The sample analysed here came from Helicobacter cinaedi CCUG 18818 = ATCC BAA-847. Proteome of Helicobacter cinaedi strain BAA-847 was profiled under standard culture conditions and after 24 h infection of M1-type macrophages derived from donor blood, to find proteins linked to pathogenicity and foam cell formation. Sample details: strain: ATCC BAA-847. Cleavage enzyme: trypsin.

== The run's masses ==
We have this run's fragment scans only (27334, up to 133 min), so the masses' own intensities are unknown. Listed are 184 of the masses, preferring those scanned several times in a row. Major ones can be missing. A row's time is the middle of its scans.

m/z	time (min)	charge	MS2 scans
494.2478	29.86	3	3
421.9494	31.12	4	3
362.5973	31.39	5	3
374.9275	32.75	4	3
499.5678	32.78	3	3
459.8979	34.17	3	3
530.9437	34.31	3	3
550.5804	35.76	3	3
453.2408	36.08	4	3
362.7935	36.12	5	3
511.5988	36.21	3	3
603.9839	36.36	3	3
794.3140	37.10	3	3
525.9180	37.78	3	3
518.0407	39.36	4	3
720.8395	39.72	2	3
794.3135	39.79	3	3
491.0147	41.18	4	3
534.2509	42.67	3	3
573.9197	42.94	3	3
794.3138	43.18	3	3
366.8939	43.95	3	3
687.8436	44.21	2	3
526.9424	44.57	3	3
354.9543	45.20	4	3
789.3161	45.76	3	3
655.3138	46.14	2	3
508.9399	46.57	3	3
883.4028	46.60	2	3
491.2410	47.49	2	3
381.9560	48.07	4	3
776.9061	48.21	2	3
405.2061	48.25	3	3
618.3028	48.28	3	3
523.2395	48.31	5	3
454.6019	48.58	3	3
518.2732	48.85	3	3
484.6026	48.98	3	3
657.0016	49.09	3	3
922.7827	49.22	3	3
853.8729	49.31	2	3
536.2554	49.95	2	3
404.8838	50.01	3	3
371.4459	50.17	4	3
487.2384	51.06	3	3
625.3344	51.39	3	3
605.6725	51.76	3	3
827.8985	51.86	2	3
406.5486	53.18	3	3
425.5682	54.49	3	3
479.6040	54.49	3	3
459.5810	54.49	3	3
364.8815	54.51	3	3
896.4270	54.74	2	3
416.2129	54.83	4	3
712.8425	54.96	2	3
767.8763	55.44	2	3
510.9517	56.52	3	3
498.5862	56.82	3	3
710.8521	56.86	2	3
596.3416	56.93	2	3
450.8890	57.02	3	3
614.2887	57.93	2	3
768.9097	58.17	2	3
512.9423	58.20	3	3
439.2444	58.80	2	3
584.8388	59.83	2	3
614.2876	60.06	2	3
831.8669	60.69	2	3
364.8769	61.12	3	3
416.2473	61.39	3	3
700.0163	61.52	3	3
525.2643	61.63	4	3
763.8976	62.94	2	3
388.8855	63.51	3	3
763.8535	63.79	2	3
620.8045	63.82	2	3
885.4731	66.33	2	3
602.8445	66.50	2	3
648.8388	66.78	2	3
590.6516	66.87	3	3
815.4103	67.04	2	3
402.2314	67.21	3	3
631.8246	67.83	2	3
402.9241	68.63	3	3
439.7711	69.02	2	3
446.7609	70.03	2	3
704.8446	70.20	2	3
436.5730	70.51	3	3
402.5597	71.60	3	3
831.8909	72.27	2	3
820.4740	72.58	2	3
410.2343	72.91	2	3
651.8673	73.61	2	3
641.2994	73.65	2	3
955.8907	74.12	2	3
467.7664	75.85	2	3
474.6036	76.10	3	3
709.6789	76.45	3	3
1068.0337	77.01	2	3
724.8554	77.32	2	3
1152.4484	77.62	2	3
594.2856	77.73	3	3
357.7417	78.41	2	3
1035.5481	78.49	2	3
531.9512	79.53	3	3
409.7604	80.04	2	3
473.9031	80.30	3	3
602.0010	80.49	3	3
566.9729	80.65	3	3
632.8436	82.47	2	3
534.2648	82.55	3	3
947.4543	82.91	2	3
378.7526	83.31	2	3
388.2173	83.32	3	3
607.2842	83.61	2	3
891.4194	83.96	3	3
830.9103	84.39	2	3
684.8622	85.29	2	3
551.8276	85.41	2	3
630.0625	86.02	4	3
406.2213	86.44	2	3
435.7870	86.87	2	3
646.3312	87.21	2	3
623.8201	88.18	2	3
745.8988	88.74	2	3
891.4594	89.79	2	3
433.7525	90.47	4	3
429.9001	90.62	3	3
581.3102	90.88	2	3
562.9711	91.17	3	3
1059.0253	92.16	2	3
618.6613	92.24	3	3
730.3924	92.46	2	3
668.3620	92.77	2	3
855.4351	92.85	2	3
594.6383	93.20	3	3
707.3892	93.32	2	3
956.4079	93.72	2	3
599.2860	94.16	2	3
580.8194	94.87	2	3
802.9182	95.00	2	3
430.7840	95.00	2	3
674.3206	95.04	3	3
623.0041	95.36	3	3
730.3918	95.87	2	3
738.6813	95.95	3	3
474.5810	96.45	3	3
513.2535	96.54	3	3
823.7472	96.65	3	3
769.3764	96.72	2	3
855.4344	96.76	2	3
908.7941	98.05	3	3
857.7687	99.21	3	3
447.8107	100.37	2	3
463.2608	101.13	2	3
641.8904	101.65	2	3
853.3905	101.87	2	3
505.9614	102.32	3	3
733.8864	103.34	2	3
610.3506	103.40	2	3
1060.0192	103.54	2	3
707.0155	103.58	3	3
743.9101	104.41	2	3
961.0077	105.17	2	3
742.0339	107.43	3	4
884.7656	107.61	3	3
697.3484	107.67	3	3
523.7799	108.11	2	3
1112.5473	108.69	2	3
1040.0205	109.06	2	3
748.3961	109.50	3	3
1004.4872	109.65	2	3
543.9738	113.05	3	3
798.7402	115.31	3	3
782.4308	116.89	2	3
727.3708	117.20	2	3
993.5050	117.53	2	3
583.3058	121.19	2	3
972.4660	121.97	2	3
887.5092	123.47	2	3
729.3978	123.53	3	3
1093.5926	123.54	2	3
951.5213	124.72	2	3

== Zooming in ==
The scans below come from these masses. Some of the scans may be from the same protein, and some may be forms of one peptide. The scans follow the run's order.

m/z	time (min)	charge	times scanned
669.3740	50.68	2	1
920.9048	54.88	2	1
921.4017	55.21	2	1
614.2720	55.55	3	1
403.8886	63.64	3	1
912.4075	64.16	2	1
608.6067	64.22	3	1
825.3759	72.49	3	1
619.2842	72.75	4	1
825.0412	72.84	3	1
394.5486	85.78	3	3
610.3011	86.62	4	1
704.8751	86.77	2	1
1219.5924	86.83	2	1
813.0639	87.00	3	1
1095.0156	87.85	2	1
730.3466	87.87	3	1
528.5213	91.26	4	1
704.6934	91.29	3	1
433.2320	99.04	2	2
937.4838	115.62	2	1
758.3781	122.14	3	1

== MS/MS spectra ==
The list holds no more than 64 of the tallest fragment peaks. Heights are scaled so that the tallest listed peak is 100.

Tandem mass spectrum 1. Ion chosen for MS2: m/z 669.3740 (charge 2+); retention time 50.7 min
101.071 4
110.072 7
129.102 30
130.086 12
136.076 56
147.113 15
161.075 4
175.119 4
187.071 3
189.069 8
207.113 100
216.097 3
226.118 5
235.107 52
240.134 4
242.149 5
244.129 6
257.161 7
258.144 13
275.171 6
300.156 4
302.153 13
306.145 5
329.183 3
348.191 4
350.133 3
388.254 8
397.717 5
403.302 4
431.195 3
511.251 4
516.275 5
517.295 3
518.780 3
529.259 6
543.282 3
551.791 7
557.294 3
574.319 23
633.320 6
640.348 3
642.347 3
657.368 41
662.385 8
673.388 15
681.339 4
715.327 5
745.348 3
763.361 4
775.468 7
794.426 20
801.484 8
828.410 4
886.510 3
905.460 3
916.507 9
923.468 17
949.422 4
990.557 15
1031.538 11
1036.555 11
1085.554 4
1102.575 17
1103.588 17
Identified fragments: 147.113 is y_1 +K; 403.302 is y_3 +KK; 662.385 is y_6 +SGD; 775.468 is y_7 +L; 990.557 is y_9 +SQ; 235.107 is b_2 +SF; 348.191 is b_3 +L; 129.102 is y_1-18; 130.086 is y_1-17; 207.113 is a_2; 240.134 is int LSG-18; 258.144 is int LSG; 329.183 is int LSQ; 101.071 is imm Q
Top hit: SFLSQLSGDKKK
Certainty: secure, 99%
Likely interfering peptide: GMIIEHPNSAIR (2+, m/z 669.35): 175.119 is y_1; 189.069 is b_2; 302.153 is b_3; 657.368 is y_6; 681.339 is b_6; 794.426 is y_7; 923.468 is y_8; 1036.555 is y_9

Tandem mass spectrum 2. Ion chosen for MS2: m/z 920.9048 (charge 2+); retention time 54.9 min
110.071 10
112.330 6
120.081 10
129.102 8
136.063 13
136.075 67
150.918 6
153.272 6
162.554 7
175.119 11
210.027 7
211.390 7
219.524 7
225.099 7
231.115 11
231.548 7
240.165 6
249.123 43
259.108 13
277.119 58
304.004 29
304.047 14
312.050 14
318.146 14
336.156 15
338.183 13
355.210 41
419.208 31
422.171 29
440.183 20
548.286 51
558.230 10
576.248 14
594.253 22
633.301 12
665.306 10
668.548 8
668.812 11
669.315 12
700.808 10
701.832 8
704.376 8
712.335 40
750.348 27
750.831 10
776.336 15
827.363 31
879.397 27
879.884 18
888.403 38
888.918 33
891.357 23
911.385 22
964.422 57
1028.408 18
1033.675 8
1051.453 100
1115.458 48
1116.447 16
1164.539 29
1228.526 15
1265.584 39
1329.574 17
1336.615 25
Identified fragments: 175.119 is y_1 +R; 419.208 is y_3 +PM(+15.99); 776.336 is y_6 +NNE; 891.357 is y_7 +D; 1028.408 is y_8 +H; 1115.458 is y_9 +S; 558.230 is y_9(2+); 1228.526 is y_10 +L; 1329.574 is y_11 +T; 665.306 is y_11(2+); 700.808 is y_12(2+) +A; 277.119 is b_2 +EF; 440.183 is b_3 +Y; 355.210 is y_3-64; 712.335 is y_6-64; 827.363 is y_7-64; 964.422 is y_8-64; 1051.453 is y_9-64; 1164.539 is y_10-64; 1265.584 is y_11-64; 633.301 is y_11-64(2+); 668.812 is y_12-64(2+); 259.108 is b_2-18; 422.171 is b_3-18; 594.253 is b_5-18; 750.831 is b_13-18(2+); 249.123 is a_2; 888.403 is parent-64(2+); 911.385 is parent-18(2+); 318.146 is int YAT-18; 336.156 is int YAT; 338.183 is int LSH; 110.071 is imm H; 120.081 is imm F; 136.075 is imm Y; 669.315 is y_12-64(2+) 13C
Top hit: EFYATLSHDNNEPM(+15.99)R via the M+1 peak
Certainty: secure, 99%

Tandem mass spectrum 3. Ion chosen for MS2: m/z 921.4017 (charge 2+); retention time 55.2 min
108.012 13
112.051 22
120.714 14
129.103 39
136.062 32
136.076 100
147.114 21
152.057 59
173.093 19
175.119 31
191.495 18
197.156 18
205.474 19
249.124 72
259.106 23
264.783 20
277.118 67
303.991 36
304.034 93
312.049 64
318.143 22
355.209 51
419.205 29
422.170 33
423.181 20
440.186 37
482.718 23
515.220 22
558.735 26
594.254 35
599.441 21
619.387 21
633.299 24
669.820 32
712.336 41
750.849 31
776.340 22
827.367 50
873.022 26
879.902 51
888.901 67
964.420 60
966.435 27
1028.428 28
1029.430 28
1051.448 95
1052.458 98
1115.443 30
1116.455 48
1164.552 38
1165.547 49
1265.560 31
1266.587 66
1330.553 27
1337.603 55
Identified fragments: 175.119 is y_1 +R; 419.205 is y_3 +PM(+15.99); 776.340 is y_6 +NNE; 1028.428 is y_8 +HD; 1115.443 is y_9 +S; 277.118 is b_2 +EF; 440.186 is b_3 +Y; 355.209 is y_3-64; 712.336 is y_6-64; 827.367 is y_7-64; 964.420 is y_8-64; 259.106 is b_2-18; 422.170 is b_3-18; 594.254 is b_5-18; 249.124 is a_2; 136.076 is imm Y; 1029.430 is y_8 13C; 1116.455 is y_9 13C
Top hit: EFYATLSHDNNEPM(+15.99)R via the M+2 peak
Certainty: secure, 99%

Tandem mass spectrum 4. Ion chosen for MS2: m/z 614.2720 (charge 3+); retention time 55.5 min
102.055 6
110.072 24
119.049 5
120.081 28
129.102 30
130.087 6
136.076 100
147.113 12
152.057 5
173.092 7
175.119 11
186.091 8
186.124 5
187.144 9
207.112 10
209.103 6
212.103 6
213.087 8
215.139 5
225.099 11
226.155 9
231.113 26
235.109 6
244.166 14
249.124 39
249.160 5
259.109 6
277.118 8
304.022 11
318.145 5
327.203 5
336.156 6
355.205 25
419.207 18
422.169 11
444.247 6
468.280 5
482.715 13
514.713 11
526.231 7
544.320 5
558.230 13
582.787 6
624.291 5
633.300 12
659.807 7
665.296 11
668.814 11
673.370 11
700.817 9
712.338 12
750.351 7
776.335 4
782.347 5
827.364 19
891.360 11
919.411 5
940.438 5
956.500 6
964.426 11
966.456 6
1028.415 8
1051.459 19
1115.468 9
Identified fragments: 175.119 is y_1 +R; 419.207 is y_3 +PM(+15.99); 776.335 is y_6 +NNE; 891.360 is y_7 +D; 1028.415 is y_8 +H; 514.713 is y_8(2+); 558.230 is y_9(2+) +S; 665.296 is y_11(2+) +TL; 700.817 is y_12(2+) +A; 782.347 is y_13(2+) +Y; 277.118 is b_2 +EF; 712.338 is y_6-64; 827.364 is y_7-64; 964.426 is y_8-64; 482.715 is y_8-64(2+); 1051.459 is y_9-64; 526.231 is y_9-64(2+); 633.300 is y_11-64(2+); 668.814 is y_12-64(2+); 750.351 is y_13-64(2+); 259.109 is b_2-18; 422.169 is b_3-18; 102.055 is a_1; 249.124 is a_2; 173.092 is int AT; 187.144 is int TL-28; 207.112 is int YA-28; 215.139 is int TL; 225.099 is int SH; 235.109 is int YA; 318.145 is int YAT-18; 336.156 is int YAT; 110.072 is imm H; 120.081 is imm F; 136.076 is imm Y
Top hit: EFYATLSHDNNEPM(+15.99)R via the M+1 peak
Certainty: secure, 99%

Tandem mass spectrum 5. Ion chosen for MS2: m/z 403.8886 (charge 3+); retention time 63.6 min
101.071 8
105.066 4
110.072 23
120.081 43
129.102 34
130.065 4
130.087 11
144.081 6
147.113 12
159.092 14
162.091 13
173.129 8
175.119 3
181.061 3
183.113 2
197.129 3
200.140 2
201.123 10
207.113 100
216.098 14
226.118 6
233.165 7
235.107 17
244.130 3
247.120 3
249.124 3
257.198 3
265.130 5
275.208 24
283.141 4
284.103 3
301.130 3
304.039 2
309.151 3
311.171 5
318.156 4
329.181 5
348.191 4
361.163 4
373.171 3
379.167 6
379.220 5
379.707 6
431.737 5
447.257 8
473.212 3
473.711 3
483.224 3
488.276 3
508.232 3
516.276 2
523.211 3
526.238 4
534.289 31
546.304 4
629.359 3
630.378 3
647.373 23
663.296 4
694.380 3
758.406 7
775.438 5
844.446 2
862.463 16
Relative to scan 1, the neutral mass is about 128.09 Da lighter. The peaks in common include that scan's b_2, b_3 and y_1. Shifted by that mass: that scan's y_3 to 275.208 (y_2 here), y_6 to 534.289 (y_5 here), y_7 to 647.373 (y_6 here), y_9 to 862.463 (y_8 here).
Identified fragments: 147.113 is y_1 +K; 275.208 is y_2 +K; 447.257 is y_4 +GD; 534.289 is y_5 +S; 647.373 is y_6 +L; 775.438 is y_7 +Q; 862.463 is y_8 +S; 431.737 is y_8(2+); 488.276 is y_9(2+) +L; 235.107 is b_2 +SF; 348.191 is b_3 +L; 129.102 is y_1-18; 130.087 is y_1-17; 257.198 is y_2-18; 516.276 is y_5-18; 629.359 is y_6-18; 758.406 is y_7-17; 379.707 is y_7-17(2+); 844.446 is y_8-18; 207.113 is a_2; 173.129 is int LS-28; 183.113 is int LS-18; 201.123 is int LS; 216.098 is int SQ; 244.130 is int DK; 311.171 is int LSQ-18; 329.181 is int LSQ; 373.171 is int LSGD; 101.071 is imm Q; 120.081 is imm F
Top hit: SFLSQLSGDKK
Certainty: secure, 99%

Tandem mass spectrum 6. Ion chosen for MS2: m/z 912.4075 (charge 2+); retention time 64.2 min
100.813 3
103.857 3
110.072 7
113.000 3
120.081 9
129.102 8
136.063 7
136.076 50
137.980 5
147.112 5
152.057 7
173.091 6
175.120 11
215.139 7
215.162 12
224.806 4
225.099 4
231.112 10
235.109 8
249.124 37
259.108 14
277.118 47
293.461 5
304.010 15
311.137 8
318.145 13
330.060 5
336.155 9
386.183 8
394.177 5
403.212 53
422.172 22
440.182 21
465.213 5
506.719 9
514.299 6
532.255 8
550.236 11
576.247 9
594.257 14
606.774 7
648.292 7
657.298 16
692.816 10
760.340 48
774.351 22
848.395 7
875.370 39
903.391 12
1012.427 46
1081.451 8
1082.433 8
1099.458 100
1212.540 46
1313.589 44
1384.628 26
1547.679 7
Identified fragments: 175.120 is y_1 +R; 403.212 is y_3 +PM; 532.255 is y_4 +E; 760.340 is y_6 +NN; 875.370 is y_7 +D; 1012.427 is y_8 +H; 506.719 is y_8(2+); 1099.458 is y_9 +S; 550.236 is y_9(2+); 1212.540 is y_10 +L; 606.774 is y_10(2+); 1313.589 is y_11 +T; 657.298 is y_11(2+); 1384.628 is y_12 +A; 692.816 is y_12(2+); 1547.679 is y_13 +Y; 774.351 is y_13(2+); 277.118 is b_2 +EF; 440.182 is b_3 +Y; 386.183 is y_3-17; 1081.451 is y_9-18; 1082.433 is y_9-17; 648.292 is y_11-18(2+); 259.108 is b_2-18; 422.172 is b_3-18; 594.257 is b_5-18; 249.124 is a_2; 903.391 is parent-18(2+); 173.091 is int AT; 215.139 is int TL; 225.099 is int SH; 235.109 is int YA; 311.137 is int FY; 318.145 is int YAT-18; 336.155 is int YAT; 110.072 is imm H; 120.081 is imm F; 136.076 is imm Y
Top hit: EFYATLSHDNNEPMR
Certainty: secure, 99%

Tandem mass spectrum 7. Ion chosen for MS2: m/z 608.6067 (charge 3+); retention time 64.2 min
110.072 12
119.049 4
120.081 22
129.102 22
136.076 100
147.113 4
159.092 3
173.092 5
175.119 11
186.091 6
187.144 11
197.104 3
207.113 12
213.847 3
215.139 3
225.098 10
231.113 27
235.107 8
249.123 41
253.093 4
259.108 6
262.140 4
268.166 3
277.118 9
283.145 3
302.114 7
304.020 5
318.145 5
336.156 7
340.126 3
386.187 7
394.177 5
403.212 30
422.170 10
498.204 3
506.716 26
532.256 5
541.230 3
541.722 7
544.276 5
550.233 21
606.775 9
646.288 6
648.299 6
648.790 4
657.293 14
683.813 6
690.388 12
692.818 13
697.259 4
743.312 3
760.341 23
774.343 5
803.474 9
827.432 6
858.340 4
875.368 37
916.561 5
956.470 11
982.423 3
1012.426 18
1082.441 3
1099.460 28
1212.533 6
The same neutral mass as scan 6, at another charge and at about the same time. Recurring here: that scan's y_8(2+), y_9, y_9(2+), y_10, y_10(2+), y_11(2+), y_12(2+) and y_13(2+).
Identified fragments: 175.119 is y_1 +R; 403.212 is y_3 +PM; 532.256 is y_4 +E; 760.341 is y_6 +NN; 875.368 is y_7 +D; 1012.426 is y_8 +H; 506.716 is y_8(2+); 1099.460 is y_9 +S; 550.233 is y_9(2+); 1212.533 is y_10 +L; 606.775 is y_10(2+); 657.293 is y_11(2+) +T; 692.818 is y_12(2+) +A; 774.343 is y_13(2+) +Y; 277.118 is b_2 +EF; 386.187 is y_3-17; 743.312 is y_6-17; 858.340 is y_7-17; 498.204 is y_8-17(2+); 1082.441 is y_9-17; 541.230 is y_9-18(2+); 541.722 is y_9-17(2+); 648.299 is y_11-18(2+); 648.790 is y_11-17(2+); 683.813 is y_12-18(2+); 259.108 is b_2-18; 422.170 is b_3-18; 249.123 is a_2; 173.092 is int AT; 187.144 is int TL-28; 197.104 is int SH-28; 207.113 is int YA-28; 215.139 is int TL; 225.098 is int SH; 235.107 is int YA; 253.093 is int HD; 318.145 is int YAT-18; 336.156 is int YAT; 340.126 is int SHD; 110.072 is imm H; 120.081 is imm F; 136.076 is imm Y
Top hit: EFYATLSHDNNEPMR
Certainty: secure, 99%

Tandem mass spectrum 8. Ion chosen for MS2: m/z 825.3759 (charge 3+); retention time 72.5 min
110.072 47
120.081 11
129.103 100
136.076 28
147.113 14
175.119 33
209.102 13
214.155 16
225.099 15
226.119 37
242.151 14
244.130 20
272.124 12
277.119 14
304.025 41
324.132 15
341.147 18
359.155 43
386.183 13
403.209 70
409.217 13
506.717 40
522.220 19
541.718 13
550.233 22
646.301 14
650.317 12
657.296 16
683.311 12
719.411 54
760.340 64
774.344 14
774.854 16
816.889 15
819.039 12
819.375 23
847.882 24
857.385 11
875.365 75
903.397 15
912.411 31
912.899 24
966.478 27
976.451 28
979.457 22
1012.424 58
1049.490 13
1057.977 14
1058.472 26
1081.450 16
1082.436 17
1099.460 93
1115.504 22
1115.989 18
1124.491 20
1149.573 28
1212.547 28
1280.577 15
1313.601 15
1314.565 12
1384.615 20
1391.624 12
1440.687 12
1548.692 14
Identified fragments: 175.119 is y_1 +R; 403.209 is y_3 +PM; 646.301 is y_5 +NE; 760.340 is y_6 +N; 875.365 is y_7 +D; 1012.424 is y_8 +H; 506.717 is y_8(2+); 1099.460 is y_9 +S; 550.233 is y_9(2+); 1212.547 is y_10 +L; 1313.601 is y_11 +T; 657.296 is y_11(2+); 1384.615 is y_12 +A; 774.344 is y_13(2+) +Y; 847.882 is y_14(2+) +F; 912.411 is y_15(2+) +E; 976.451 is y_16(2+) +K; 1057.977 is y_17(2+) +Y; 1115.504 is y_18(2+) +D; 244.130 is b_2 +DK; 359.155 is b_3 +D; 522.220 is b_4 +Y; 650.317 is b_5 +K; 857.385 is b_14(2+); 386.183 is y_3-17; 1081.450 is y_9-18; 1082.436 is y_9-17; 541.718 is y_9-17(2+); 903.397 is y_15-18(2+); 226.119 is b_2-18; 341.147 is b_3-18; 819.039 is parent-18(3+); 819.375 is parent-17(3+); 225.099 is int SH; 277.119 is int EF; 110.072 is imm H; 120.081 is imm F; 136.076 is imm Y; 1058.472 is y_17(2+) 13C
Top hit: DKDYKEFYATLSHDNNEPMR via the M+1 peak
Certainty: secure, 99%

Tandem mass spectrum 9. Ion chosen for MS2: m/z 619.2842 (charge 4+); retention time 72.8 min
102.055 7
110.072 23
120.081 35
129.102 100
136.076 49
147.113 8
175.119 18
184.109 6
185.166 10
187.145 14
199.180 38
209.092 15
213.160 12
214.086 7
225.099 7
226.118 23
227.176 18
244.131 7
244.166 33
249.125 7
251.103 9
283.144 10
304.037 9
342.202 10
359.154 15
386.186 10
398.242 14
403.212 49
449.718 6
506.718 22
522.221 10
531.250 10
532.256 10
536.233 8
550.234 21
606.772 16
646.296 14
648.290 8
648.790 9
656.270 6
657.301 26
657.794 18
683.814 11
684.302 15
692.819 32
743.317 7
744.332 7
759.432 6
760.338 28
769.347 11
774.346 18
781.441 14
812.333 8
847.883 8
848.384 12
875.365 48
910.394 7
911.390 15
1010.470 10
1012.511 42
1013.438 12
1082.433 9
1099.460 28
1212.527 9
Identified fragments: 175.119 is y_1 +R; 403.212 is y_3 +PM; 532.256 is y_4 +E; 646.296 is y_5 +N; 760.338 is y_6 +N; 875.365 is y_7 +D; 506.718 is y_8(2+) +H; 1099.460 is y_9 +S; 550.234 is y_9(2+); 1212.527 is y_10 +L; 606.772 is y_10(2+); 657.301 is y_11(2+) +T; 692.819 is y_12(2+) +A; 774.346 is y_13(2+) +Y; 847.883 is y_14(2+) +F; 244.131 is b_2 +DK; 359.154 is b_3 +D; 522.221 is b_4 +Y; 386.186 is y_3-17; 743.317 is y_6-17; 1082.433 is y_9-17; 648.290 is y_11-18(2+); 648.790 is y_11-17(2+); 683.814 is y_12-18(2+); 684.302 is y_12-17(2+); 226.118 is b_2-18; 536.233 is b_8-18(2+); 848.384 is b_14-18(2+); 225.099 is int SH; 102.055 is imm E; 110.072 is imm H; 120.081 is imm F; 136.076 is imm Y
Top hit: DKDYKEFYATLSHDNNEPMR via the M+1 peak
Certainty: secure, 98%

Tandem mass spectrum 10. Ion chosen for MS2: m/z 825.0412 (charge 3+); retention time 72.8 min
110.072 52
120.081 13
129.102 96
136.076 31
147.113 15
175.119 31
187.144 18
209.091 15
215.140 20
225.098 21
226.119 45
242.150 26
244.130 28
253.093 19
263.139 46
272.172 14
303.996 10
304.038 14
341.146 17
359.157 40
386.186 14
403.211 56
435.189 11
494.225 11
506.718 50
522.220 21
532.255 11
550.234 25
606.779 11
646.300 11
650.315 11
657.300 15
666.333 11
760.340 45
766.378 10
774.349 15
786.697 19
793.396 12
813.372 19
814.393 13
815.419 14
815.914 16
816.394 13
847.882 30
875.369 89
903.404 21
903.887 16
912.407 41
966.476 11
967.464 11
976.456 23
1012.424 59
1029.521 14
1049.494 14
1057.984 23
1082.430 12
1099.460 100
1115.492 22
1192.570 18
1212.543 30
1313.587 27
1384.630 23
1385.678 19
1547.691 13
Compared with scan 6, the neutral mass is about 649.30 Da heavier. The peaks in common include that scan's y_9(2+), y_10, y_10(2+), y_11, y_11(2+), y_12, y_13 and y_13(2+).
Identified fragments: 175.119 is y_1 +R; 403.211 is y_3 +PM; 532.255 is y_4 +E; 646.300 is y_5 +N; 760.340 is y_6 +N; 875.369 is y_7 +D; 1012.424 is y_8 +H; 506.718 is y_8(2+); 1099.460 is y_9 +S; 550.234 is y_9(2+); 1212.543 is y_10 +L; 606.779 is y_10(2+); 1313.587 is y_11 +T; 657.300 is y_11(2+); 1384.630 is y_12 +A; 1547.691 is y_13 +Y; 774.349 is y_13(2+); 847.882 is y_14(2+) +F; 912.407 is y_15(2+) +E; 976.456 is y_16(2+) +K; 1057.984 is y_17(2+) +Y; 1115.492 is y_18(2+) +D; 786.697 is y_19(3+) +K; 244.130 is b_2 +DK; 359.157 is b_3 +D; 522.220 is b_4 +Y; 650.315 is b_5 +K; 386.186 is y_3-17; 1082.430 is y_9-17; 903.404 is y_15-18(2+); 903.887 is y_15-17(2+); 226.119 is b_2-18; 341.146 is b_3-18; 494.225 is a_4; 187.144 is int TL-28; 215.140 is int TL; 225.098 is int SH; 253.093 is int HD; 110.072 is imm H; 120.081 is imm F; 136.076 is imm Y
Top hit: DKDYKEFYATLSHDNNEPMR
Certainty: secure, 99%

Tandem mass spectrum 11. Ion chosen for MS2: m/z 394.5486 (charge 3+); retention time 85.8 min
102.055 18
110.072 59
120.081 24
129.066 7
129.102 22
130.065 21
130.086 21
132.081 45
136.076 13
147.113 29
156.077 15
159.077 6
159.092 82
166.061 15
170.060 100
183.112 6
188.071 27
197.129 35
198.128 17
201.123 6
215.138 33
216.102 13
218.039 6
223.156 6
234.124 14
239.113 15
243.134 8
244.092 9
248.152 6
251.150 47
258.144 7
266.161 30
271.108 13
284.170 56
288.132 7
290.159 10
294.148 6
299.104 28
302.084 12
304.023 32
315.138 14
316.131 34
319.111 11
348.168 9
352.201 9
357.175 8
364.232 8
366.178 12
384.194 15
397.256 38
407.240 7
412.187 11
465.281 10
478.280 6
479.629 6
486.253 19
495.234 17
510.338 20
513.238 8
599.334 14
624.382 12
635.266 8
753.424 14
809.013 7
Identified fragments: 147.113 is y_1 +K; 284.170 is y_2 +H; 397.256 is y_3 +I; 510.338 is y_4 +I; 624.382 is y_5 +N; 753.424 is y_6 +E; 316.131 is b_2 +WE; 129.102 is y_1-18; 130.086 is y_1-17; 266.161 is y_2-18; 288.132 is a_2; 357.175 is int IEN; 364.232 is int IIH; 478.280 is int NIIH; 102.055 is imm E; 110.072 is imm H; 159.092 is imm W
Top hit: WEIENIIHK
Certainty: secure, 99%

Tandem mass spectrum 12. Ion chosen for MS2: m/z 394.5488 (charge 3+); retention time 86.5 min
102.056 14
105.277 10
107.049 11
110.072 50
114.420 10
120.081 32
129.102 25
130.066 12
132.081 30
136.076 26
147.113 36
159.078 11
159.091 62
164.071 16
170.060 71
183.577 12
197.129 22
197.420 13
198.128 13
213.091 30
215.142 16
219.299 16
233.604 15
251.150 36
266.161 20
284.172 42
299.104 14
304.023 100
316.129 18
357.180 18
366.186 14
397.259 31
The same precursor as scan 11. Shared peaks include scan 11's b_2, y_1, y_2 and y_3.
Identified fragments: 147.113 is y_1 +K; 284.172 is y_2 +H; 397.259 is y_3 +I; 316.129 is b_2 +WE; 129.102 is y_1-18; 266.161 is y_2-18; 357.180 is int IEN; 102.056 is imm E; 110.072 is imm H; 159.091 is imm W
Top hit: WEIENIIHK
Certainty: secure, 98%

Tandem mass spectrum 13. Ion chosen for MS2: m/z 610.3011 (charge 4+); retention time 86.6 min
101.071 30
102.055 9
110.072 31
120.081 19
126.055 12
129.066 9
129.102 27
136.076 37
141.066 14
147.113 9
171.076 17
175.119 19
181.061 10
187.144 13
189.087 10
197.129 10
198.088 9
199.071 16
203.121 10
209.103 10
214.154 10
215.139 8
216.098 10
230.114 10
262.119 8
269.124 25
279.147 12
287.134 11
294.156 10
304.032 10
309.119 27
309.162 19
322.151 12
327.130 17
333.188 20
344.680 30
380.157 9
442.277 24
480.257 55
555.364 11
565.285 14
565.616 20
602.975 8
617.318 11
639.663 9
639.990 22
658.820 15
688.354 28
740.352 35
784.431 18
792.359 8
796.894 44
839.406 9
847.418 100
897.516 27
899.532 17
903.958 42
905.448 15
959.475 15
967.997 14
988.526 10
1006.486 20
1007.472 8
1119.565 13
Identified fragments: 175.119 is y_1 +R; 333.188 is y_3 +AS; 480.257 is y_4 +F; 617.318 is y_5 +H; 309.162 is y_5(2+); 688.354 is y_6 +A; 344.680 is y_6(2+); 658.820 is y_11(2+); 740.352 is y_12(2+) +Y; 796.894 is y_13(2+) +L; 847.418 is y_14(2+) +T; 565.285 is y_14(3+); 903.958 is y_15(2+) +I; 602.975 is y_15(3+); 967.997 is y_16(2+) +Q; 959.475 is y_16-17(2+); 199.071 is b_2-18; 327.130 is b_3-18; 102.055 is a_1; 189.087 is a_2; 187.144 is int IT-28; 197.129 is int IT-18; 198.088 is int SQ-18; 209.103 is int AH; 215.139 is int IT; 216.098 is int SQ; 230.114 is int TQ; 269.124 is int QGT-18; 287.134 is int QGT; 101.071 is imm Q; 110.072 is imm H; 120.081 is imm F; 136.076 is imm Y; 565.616 is y_14(3+) 13C
Top hit: ESQGTQITLYLRDEDAHFASR via the M+1 peak
Certainty: secure, 99%

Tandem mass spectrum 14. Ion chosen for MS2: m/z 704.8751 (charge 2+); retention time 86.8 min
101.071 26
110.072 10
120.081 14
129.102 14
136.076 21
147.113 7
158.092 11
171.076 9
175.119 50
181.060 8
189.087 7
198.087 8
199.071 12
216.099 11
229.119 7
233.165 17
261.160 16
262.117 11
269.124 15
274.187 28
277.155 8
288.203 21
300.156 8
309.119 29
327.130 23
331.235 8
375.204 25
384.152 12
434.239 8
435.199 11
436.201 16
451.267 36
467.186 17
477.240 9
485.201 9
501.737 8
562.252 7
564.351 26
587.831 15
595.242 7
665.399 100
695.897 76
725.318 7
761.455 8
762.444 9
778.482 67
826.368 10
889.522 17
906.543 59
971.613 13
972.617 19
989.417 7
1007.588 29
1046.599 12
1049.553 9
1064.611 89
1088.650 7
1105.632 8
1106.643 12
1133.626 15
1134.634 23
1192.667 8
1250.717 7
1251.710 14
Identified fragments: 175.119 is y_1 +R; 288.203 is y_2 +L; 451.267 is y_3 +Y; 564.351 is y_4 +L; 665.399 is y_5 +T; 778.482 is y_6 +I; 906.543 is y_7 +Q; 1007.588 is y_8 +T; 1064.611 is y_9 +G; 1192.667 is y_10 +Q; 158.092 is y_1-17; 434.239 is y_3-17; 761.455 is y_6-17; 889.522 is y_7-17; 1046.599 is y_9-18; 587.831 is y_10-18(2+); 199.071 is b_2-18; 327.130 is b_3-18; 384.152 is b_4-18; 485.201 is b_5-18; 189.087 is a_2; 198.087 is int SQ-18; 216.099 is int SQ; 277.155 is int LY; 101.071 is imm Q; 136.076 is imm Y
Top hit: ESQGTQITLYLR
Certainty: secure, 99%

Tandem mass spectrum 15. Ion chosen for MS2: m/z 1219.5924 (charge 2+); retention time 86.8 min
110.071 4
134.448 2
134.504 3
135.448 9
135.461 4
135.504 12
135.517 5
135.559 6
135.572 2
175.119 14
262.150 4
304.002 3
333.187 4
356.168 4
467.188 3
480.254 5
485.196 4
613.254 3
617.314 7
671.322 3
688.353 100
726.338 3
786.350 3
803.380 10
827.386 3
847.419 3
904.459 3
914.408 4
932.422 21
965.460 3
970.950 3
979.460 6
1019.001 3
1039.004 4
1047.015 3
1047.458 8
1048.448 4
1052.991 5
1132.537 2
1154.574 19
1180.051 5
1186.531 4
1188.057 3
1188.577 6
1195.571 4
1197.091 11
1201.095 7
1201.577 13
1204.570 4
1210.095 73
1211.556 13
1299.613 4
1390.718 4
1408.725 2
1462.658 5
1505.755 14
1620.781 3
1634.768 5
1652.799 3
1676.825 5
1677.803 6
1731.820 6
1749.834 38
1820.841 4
Identified fragments: 175.119 is y_1 +R; 262.150 is y_2 +S; 333.187 is y_3 +A; 480.254 is y_4 +F; 617.314 is y_5 +H; 688.353 is y_6 +A; 803.380 is y_7 +D; 932.422 is y_8 +E; 1047.458 is y_9 +D; 847.419 is y_14(2+); 1047.015 is y_18(2+); 1154.574 is y_20(2+) +SQ; 1390.718 is b_12; 1505.755 is b_13 +D; 1749.834 is b_15 +ED; 1820.841 is b_16 +A; 979.460 is b_17(2+) +H; 1052.991 is b_18(2+) +F; 671.322 is y_6-17; 786.350 is y_7-17; 914.408 is y_8-18; 1186.531 is y_10-17; 1299.613 is y_11-17; 1462.658 is y_12-17; 1676.825 is y_14-17; 485.196 is b_5-18; 613.254 is b_6-18; 726.338 is b_7-18; 827.386 is b_8-18; 1731.820 is b_15-18; 970.950 is b_17-17(2+); 1210.095 is parent-18(2+); 356.168 is int AHF; 110.071 is imm H
Top hit: ESQGTQITLYLRDEDAHFASR via the M+1 peak
Certainty: secure, 99%

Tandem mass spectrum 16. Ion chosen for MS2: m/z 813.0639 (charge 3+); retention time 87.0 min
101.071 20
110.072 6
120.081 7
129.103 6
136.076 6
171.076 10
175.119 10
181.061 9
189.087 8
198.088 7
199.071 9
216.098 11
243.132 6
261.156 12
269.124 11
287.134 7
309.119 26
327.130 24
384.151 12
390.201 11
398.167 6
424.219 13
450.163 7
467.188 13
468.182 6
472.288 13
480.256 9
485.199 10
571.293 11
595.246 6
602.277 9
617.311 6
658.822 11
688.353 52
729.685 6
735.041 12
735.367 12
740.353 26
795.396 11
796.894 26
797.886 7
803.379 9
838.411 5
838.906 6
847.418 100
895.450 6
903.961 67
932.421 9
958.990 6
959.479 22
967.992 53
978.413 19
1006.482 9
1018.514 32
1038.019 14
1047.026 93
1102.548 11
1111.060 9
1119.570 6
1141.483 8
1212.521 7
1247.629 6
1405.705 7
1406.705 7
Identified fragments: 175.119 is y_1 +R; 480.256 is y_4 +FAS; 617.311 is y_5 +H; 688.353 is y_6 +A; 803.379 is y_7 +D; 932.421 is y_8 +E; 602.277 is y_10(2+) +RD; 658.822 is y_11(2+) +L; 740.353 is y_12(2+) +Y; 796.894 is y_13(2+) +L; 847.418 is y_14(2+) +T; 903.961 is y_15(2+) +I; 967.992 is y_16(2+) +Q; 1018.514 is y_17(2+) +T; 1047.026 is y_18(2+) +G; 1111.060 is y_19(2+) +Q; 838.411 is y_14-18(2+); 838.906 is y_14-17(2+); 895.450 is y_15-17(2+); 958.990 is y_16-18(2+); 959.479 is y_16-17(2+); 1038.019 is y_18-18(2+); 1102.548 is y_19-17(2+); 199.071 is b_2-18; 327.130 is b_3-18; 384.151 is b_4-18; 485.199 is b_5-18; 189.087 is a_2; 198.088 is int SQ-18; 216.098 is int SQ; 269.124 is int QGT-18; 287.134 is int QGT; 101.071 is imm Q; 110.072 is imm H; 120.081 is imm F; 136.076 is imm Y
Top hit: ESQGTQITLYLRDEDAHFASR
Certainty: secure, 99%

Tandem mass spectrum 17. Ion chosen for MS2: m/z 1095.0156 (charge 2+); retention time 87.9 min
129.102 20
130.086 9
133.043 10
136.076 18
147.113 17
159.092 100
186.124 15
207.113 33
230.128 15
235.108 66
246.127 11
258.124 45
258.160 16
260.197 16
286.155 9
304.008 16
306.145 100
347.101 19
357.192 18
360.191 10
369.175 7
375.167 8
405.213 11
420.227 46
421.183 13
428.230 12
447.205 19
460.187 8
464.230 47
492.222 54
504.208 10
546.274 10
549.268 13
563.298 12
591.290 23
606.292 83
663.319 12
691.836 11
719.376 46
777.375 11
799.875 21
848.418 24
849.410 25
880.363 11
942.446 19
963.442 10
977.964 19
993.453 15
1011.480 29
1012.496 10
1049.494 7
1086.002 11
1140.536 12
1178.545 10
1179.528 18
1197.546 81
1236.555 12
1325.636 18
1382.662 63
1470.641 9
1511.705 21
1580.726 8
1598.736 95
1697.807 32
Identified fragments: 147.113 is y_1 +K; 260.197 is y_2 +I; 420.227 is y_3 +C(+57.02); 549.268 is y_4 +E; 606.292 is y_5 +G; 719.376 is y_6 +I; 848.418 is y_7 +E; 1011.480 is y_8 +Y; 1197.546 is y_10 +GE; 1325.636 is y_11 +K; 663.319 is y_11(2+); 1382.662 is y_12 +G; 691.836 is y_12(2+); 1511.705 is y_13 +E; 1598.736 is y_14 +S; 799.875 is y_14(2+); 1697.807 is y_15 +V; 849.410 is y_15(2+); 942.446 is y_16(2+) +W; 977.964 is y_17(2+) +A; 235.108 is b_2 +AY; 306.145 is b_3 +A; 492.222 is b_4 +W; 591.290 is b_5 +V; 1178.545 is b_11; 1470.641 is b_13 +YE; 129.102 is y_1-18; 130.086 is y_1-17; 1179.528 is y_10-18; 1580.726 is y_14-18; 207.113 is a_2; 464.230 is a_4; 563.298 is a_5; 1086.002 is parent-18(2+); 186.124 is int GK; 230.128 is int AW-28; 258.124 is int AW; 258.160 is int WV-28; 286.155 is int WV; 347.101 is int GEC(+57.02); 357.192 is int AWV; 460.187 is int IGEC(+57.02); 133.043 is imm C(cam); 136.076 is imm Y; 159.092 is imm W
Top hit: AYAWVSEGKGEYEIGEC(+57.02)IK
Certainty: secure, 99%

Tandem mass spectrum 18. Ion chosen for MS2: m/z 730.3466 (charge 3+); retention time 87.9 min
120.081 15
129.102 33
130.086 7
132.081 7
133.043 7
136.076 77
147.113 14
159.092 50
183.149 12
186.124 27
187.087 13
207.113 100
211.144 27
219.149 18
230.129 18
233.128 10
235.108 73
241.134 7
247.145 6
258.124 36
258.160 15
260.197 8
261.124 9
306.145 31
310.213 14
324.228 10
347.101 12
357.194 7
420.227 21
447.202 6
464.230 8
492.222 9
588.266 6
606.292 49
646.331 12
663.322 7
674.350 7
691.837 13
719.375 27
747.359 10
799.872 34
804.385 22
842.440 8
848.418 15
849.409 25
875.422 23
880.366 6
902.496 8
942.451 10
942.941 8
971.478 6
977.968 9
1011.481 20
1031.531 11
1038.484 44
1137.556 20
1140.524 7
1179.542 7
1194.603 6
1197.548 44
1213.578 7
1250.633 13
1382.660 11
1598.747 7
The same neutral mass as scan 17, at another charge and at about the same time. Recurring here: scan 17's y_11(2+), y_12, y_12(2+), y_14, y_14(2+), y_15(2+), y_16(2+) and y_17(2+).
Identified fragments: 147.113 is y_1 +K; 260.197 is y_2 +I; 420.227 is y_3 +C(+57.02); 606.292 is y_5 +GE; 719.375 is y_6 +I; 848.418 is y_7 +E; 1011.481 is y_8 +Y; 1140.524 is y_9 +E; 1197.548 is y_10 +G; 663.322 is y_11(2+) +K; 1382.660 is y_12 +G; 691.837 is y_12(2+); 1598.747 is y_14 +SE; 799.872 is y_14(2+); 849.409 is y_15(2+) +V; 942.451 is y_16(2+) +W; 977.968 is y_17(2+) +A; 235.108 is b_2 +AY; 306.145 is b_3 +A; 492.222 is b_4 +W; 129.102 is y_1-18; 130.086 is y_1-17; 1179.542 is y_10-18; 207.113 is a_2; 464.230 is a_4; 186.124 is int GK; 230.129 is int AW-28; 258.124 is int AW; 347.101 is int GEC(+57.02); 357.194 is int AWV; 133.043 is imm C(cam); 136.076 is imm Y; 159.092 is imm W
Top hit: AYAWVSEGKGEYEIGEC(+57.02)IK
Certainty: secure, 99%
Likely interfering peptide: IPLVYAGGESEIGR (2+, m/z 730.89): 211.144 is b_2; 324.228 is b_3; 747.359 is y_7; 804.385 is y_8; 875.422 is y_9; 1038.484 is y_10; 1137.556 is y_11; 1250.633 is y_12

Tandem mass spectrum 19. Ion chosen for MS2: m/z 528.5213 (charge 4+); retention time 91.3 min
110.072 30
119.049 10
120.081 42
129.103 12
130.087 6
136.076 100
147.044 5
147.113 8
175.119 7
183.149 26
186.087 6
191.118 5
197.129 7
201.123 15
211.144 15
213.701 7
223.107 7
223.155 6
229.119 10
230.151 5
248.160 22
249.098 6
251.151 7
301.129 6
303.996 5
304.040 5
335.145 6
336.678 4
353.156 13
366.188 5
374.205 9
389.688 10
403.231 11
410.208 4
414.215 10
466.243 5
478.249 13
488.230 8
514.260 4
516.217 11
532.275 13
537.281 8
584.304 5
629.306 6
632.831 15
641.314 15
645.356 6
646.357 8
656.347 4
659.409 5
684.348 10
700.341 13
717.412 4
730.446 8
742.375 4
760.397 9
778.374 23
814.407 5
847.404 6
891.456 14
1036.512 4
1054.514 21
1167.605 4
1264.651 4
Identified fragments: 147.113 is y_1 +K; 248.160 is y_2 +T; 478.249 is y_4 +TE; 641.314 is y_5 +Y; 778.374 is y_6 +H; 389.688 is y_6(2+); 891.456 is y_7 +L; 1054.514 is y_8 +Y; 1167.605 is y_9 +I; 584.304 is y_9(2+); 1264.651 is y_10 +P; 632.831 is y_10(2+); 516.217 is b_4; 629.306 is b_5 +I; 700.341 is b_6 +A; 847.404 is b_7 +F; 129.103 is y_1-18; 130.087 is y_1-17; 230.151 is y_2-18; 1036.512 is y_8-18; 223.107 is a_2; 183.149 is int PI-28; 211.144 is int PI; 223.155 is int HI-28; 251.151 is int HI; 301.129 is int HY; 335.145 is int SQH-18; 353.156 is int SQH; 374.205 is int PIY; 414.215 is int YLH; 466.243 is int SQHI; 110.072 is imm H; 120.081 is imm F; 136.076 is imm Y
Top hit: YSQHIAFPIYLHYTETK
Certainty: secure, 99%

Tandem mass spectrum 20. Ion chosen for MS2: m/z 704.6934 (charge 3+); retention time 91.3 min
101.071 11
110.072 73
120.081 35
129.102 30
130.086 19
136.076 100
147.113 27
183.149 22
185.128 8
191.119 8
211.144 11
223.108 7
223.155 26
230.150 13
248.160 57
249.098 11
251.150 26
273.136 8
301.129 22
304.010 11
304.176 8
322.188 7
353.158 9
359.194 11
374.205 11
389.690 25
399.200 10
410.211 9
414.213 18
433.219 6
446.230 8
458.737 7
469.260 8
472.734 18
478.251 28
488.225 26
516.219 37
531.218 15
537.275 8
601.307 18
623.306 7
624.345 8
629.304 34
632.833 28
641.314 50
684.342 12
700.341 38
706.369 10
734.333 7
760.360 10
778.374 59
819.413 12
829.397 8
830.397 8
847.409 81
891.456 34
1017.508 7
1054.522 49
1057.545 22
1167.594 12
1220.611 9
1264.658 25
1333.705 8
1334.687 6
Identified fragments: 147.113 is y_1 +K; 248.160 is y_2 +T; 478.251 is y_4 +TE; 641.314 is y_5 +Y; 778.374 is y_6 +H; 389.690 is y_6(2+); 891.456 is y_7 +L; 446.230 is y_7(2+); 1054.522 is y_8 +Y; 1167.594 is y_9 +I; 1264.658 is y_10 +P; 632.833 is y_10(2+); 706.369 is y_11(2+) +F; 516.219 is b_4; 629.304 is b_5 +I; 700.341 is b_6 +A; 847.409 is b_7 +F; 472.734 is b_8(2+) +P; 1057.545 is b_9 +I; 1220.611 is b_10 +Y; 1333.705 is b_11 +L; 129.102 is y_1-18; 130.086 is y_1-17; 230.150 is y_2-18; 359.194 is y_3-18; 623.306 is y_5-18; 760.360 is y_6-18; 829.397 is b_7-18; 223.108 is a_2; 488.225 is a_4; 601.307 is a_5; 819.413 is a_7; 183.149 is int PI-28; 185.128 is int IA; 211.144 is int PI; 223.155 is int HI-28; 251.150 is int HI; 273.136 is int HY-28; 301.129 is int HY; 322.188 is int HIA; 353.158 is int SQH; 374.205 is int PIY; 414.213 is int YLH; 469.260 is int HIAF; 531.218 is int HYTE; 101.071 is imm Q; 110.072 is imm H; 120.081 is imm F; 136.076 is imm Y; 830.397 is b_7-18 13C
Top hit: YSQHIAFPIYLHYTETK via the M+1 peak
Certainty: secure, 99%

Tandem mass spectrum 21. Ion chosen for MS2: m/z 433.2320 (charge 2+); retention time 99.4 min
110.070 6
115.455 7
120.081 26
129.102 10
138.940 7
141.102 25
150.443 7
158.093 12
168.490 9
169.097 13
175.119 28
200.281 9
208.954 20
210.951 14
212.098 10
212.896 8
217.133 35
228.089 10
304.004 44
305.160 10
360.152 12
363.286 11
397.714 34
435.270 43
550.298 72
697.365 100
Identified fragments: 175.119 is y_1 +R; 435.270 is y_3 +LF; 550.298 is y_4 +D; 697.365 is y_5 +F; 397.714 is y_6(2+) +P; 169.097 is b_2 +AP; 158.093 is y_1-17; 305.160 is y_2-17; 141.102 is a_2; 360.152 is int PFD; 120.081 is imm F
Top hit: APFDLFR
Certainty: secure, 99%

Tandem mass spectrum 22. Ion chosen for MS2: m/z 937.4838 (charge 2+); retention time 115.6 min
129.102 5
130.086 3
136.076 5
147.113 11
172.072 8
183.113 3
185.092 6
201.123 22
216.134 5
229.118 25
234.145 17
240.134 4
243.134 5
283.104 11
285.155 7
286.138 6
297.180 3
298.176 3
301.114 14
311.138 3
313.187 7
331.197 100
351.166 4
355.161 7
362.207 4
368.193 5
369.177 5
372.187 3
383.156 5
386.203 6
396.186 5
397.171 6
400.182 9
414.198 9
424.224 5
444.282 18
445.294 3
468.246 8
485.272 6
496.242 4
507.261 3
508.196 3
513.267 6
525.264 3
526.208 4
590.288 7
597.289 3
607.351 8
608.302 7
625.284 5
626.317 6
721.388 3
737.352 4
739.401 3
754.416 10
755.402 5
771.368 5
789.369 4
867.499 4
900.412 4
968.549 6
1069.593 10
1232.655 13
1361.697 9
Identified fragments: 147.113 is y_1 +K; 234.145 is y_2 +S; 331.197 is y_3 +P; 444.282 is y_4 +I; 607.351 is y_5 +Y; 754.416 is y_6 +F; 867.499 is y_7 +L; 968.549 is y_8 +T; 1069.593 is y_9 +T; 1232.655 is y_10 +Y; 1361.697 is y_11 +E; 229.118 is b_2 +VE; 286.138 is b_3 +G; 400.182 is b_4 +N; 513.267 is b_5 +L; 129.102 is y_1-18; 130.086 is y_1-17; 216.134 is y_2-18; 313.187 is y_3-18; 383.156 is b_4-17; 496.242 is b_5-17; 625.284 is b_6-17; 201.123 is a_2; 372.187 is a_4; 485.272 is a_5; 172.072 is int GN; 185.092 is int PS; 243.134 is int LE; 283.104 is int EGN-18; 285.155 is int GNL; 298.176 is int IPS; 301.114 is int EGN; 311.138 is int FY; 362.207 is int TLF; 414.198 is int EGNL; 424.224 is int LFY; 136.076 is imm Y
Top hit: VEGNLEYTTLFYIPSK
Certainty: secure, 99%

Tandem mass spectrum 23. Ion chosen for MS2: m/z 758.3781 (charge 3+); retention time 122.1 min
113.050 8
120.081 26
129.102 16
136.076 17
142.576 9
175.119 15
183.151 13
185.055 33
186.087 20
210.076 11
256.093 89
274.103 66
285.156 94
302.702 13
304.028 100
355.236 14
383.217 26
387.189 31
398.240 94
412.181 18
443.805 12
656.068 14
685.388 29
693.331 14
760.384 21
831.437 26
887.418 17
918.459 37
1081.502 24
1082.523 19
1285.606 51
Identified fragments: 175.119 is y_1 +R; 383.217 is y_3 +AH; 760.384 is y_6 +FMV; 831.437 is y_7 +A; 918.459 is y_8 +S; 1285.606 is y_11 +GFY; 887.418 is y_16(2+); 274.103 is b_3 +DSA; 387.189 is b_4 +L; 185.055 is b_2-18; 256.093 is b_3-18; 186.087 is int GQ; 355.236 is int ALIG; 120.081 is imm F; 136.076 is imm Y
Top hit: DSALIGQFGVGFYSAFMVAHR
Certainty: probable, 90%

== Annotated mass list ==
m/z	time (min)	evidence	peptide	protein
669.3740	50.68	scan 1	SFLSQLSGDKKK	htpG
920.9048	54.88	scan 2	EFYATLSHDNNEPM(+15.99)R via the M+1 peak	htpG
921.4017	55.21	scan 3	EFYATLSHDNNEPM(+15.99)R via the M+2 peak	htpG
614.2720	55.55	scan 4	EFYATLSHDNNEPM(+15.99)R via the M+1 peak	htpG
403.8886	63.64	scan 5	SFLSQLSGDKK	htpG
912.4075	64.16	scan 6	EFYATLSHDNNEPMR	htpG
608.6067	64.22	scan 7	EFYATLSHDNNEPMR	htpG
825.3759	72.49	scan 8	DKDYKEFYATLSHDNNEPMR via the M+1 peak	htpG
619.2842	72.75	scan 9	DKDYKEFYATLSHDNNEPMR via the M+1 peak	htpG
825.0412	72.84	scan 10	DKDYKEFYATLSHDNNEPMR	htpG
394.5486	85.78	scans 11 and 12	WEIENIIHK	htpG
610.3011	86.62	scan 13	ESQGTQITLYLRDEDAHFASR via the M+1 peak	htpG
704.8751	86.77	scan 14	ESQGTQITLYLR	htpG
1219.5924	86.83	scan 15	ESQGTQITLYLRDEDAHFASR via the M+1 peak	htpG
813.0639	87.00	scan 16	ESQGTQITLYLRDEDAHFASR	htpG
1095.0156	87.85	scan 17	AYAWVSEGKGEYEIGEC(+57.02)IK	htpG
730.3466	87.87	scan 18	AYAWVSEGKGEYEIGEC(+57.02)IK	htpG
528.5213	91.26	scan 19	YSQHIAFPIYLHYTETK	htpG
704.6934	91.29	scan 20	YSQHIAFPIYLHYTETK via the M+1 peak	htpG
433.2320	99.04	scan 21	APFDLFR	htpG
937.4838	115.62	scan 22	VEGNLEYTTLFYIPSK	htpG
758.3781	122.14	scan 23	DSALIGQFGVGFYSAFMVAHR	htpG

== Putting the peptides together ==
- Scans 1, 2, 3, 4, 5, 6, 7, 8, 9, 10, 11, 12, 13, 14, 15, 16, 17, 18, 19, 20, 21, 22 and 23: 12 peptides of Chaperone protein HtpG (htpG, A0AAI8MM16). These scans cover residues 102-134, 147-212, 252-271 and 277-299 of its 623 residues.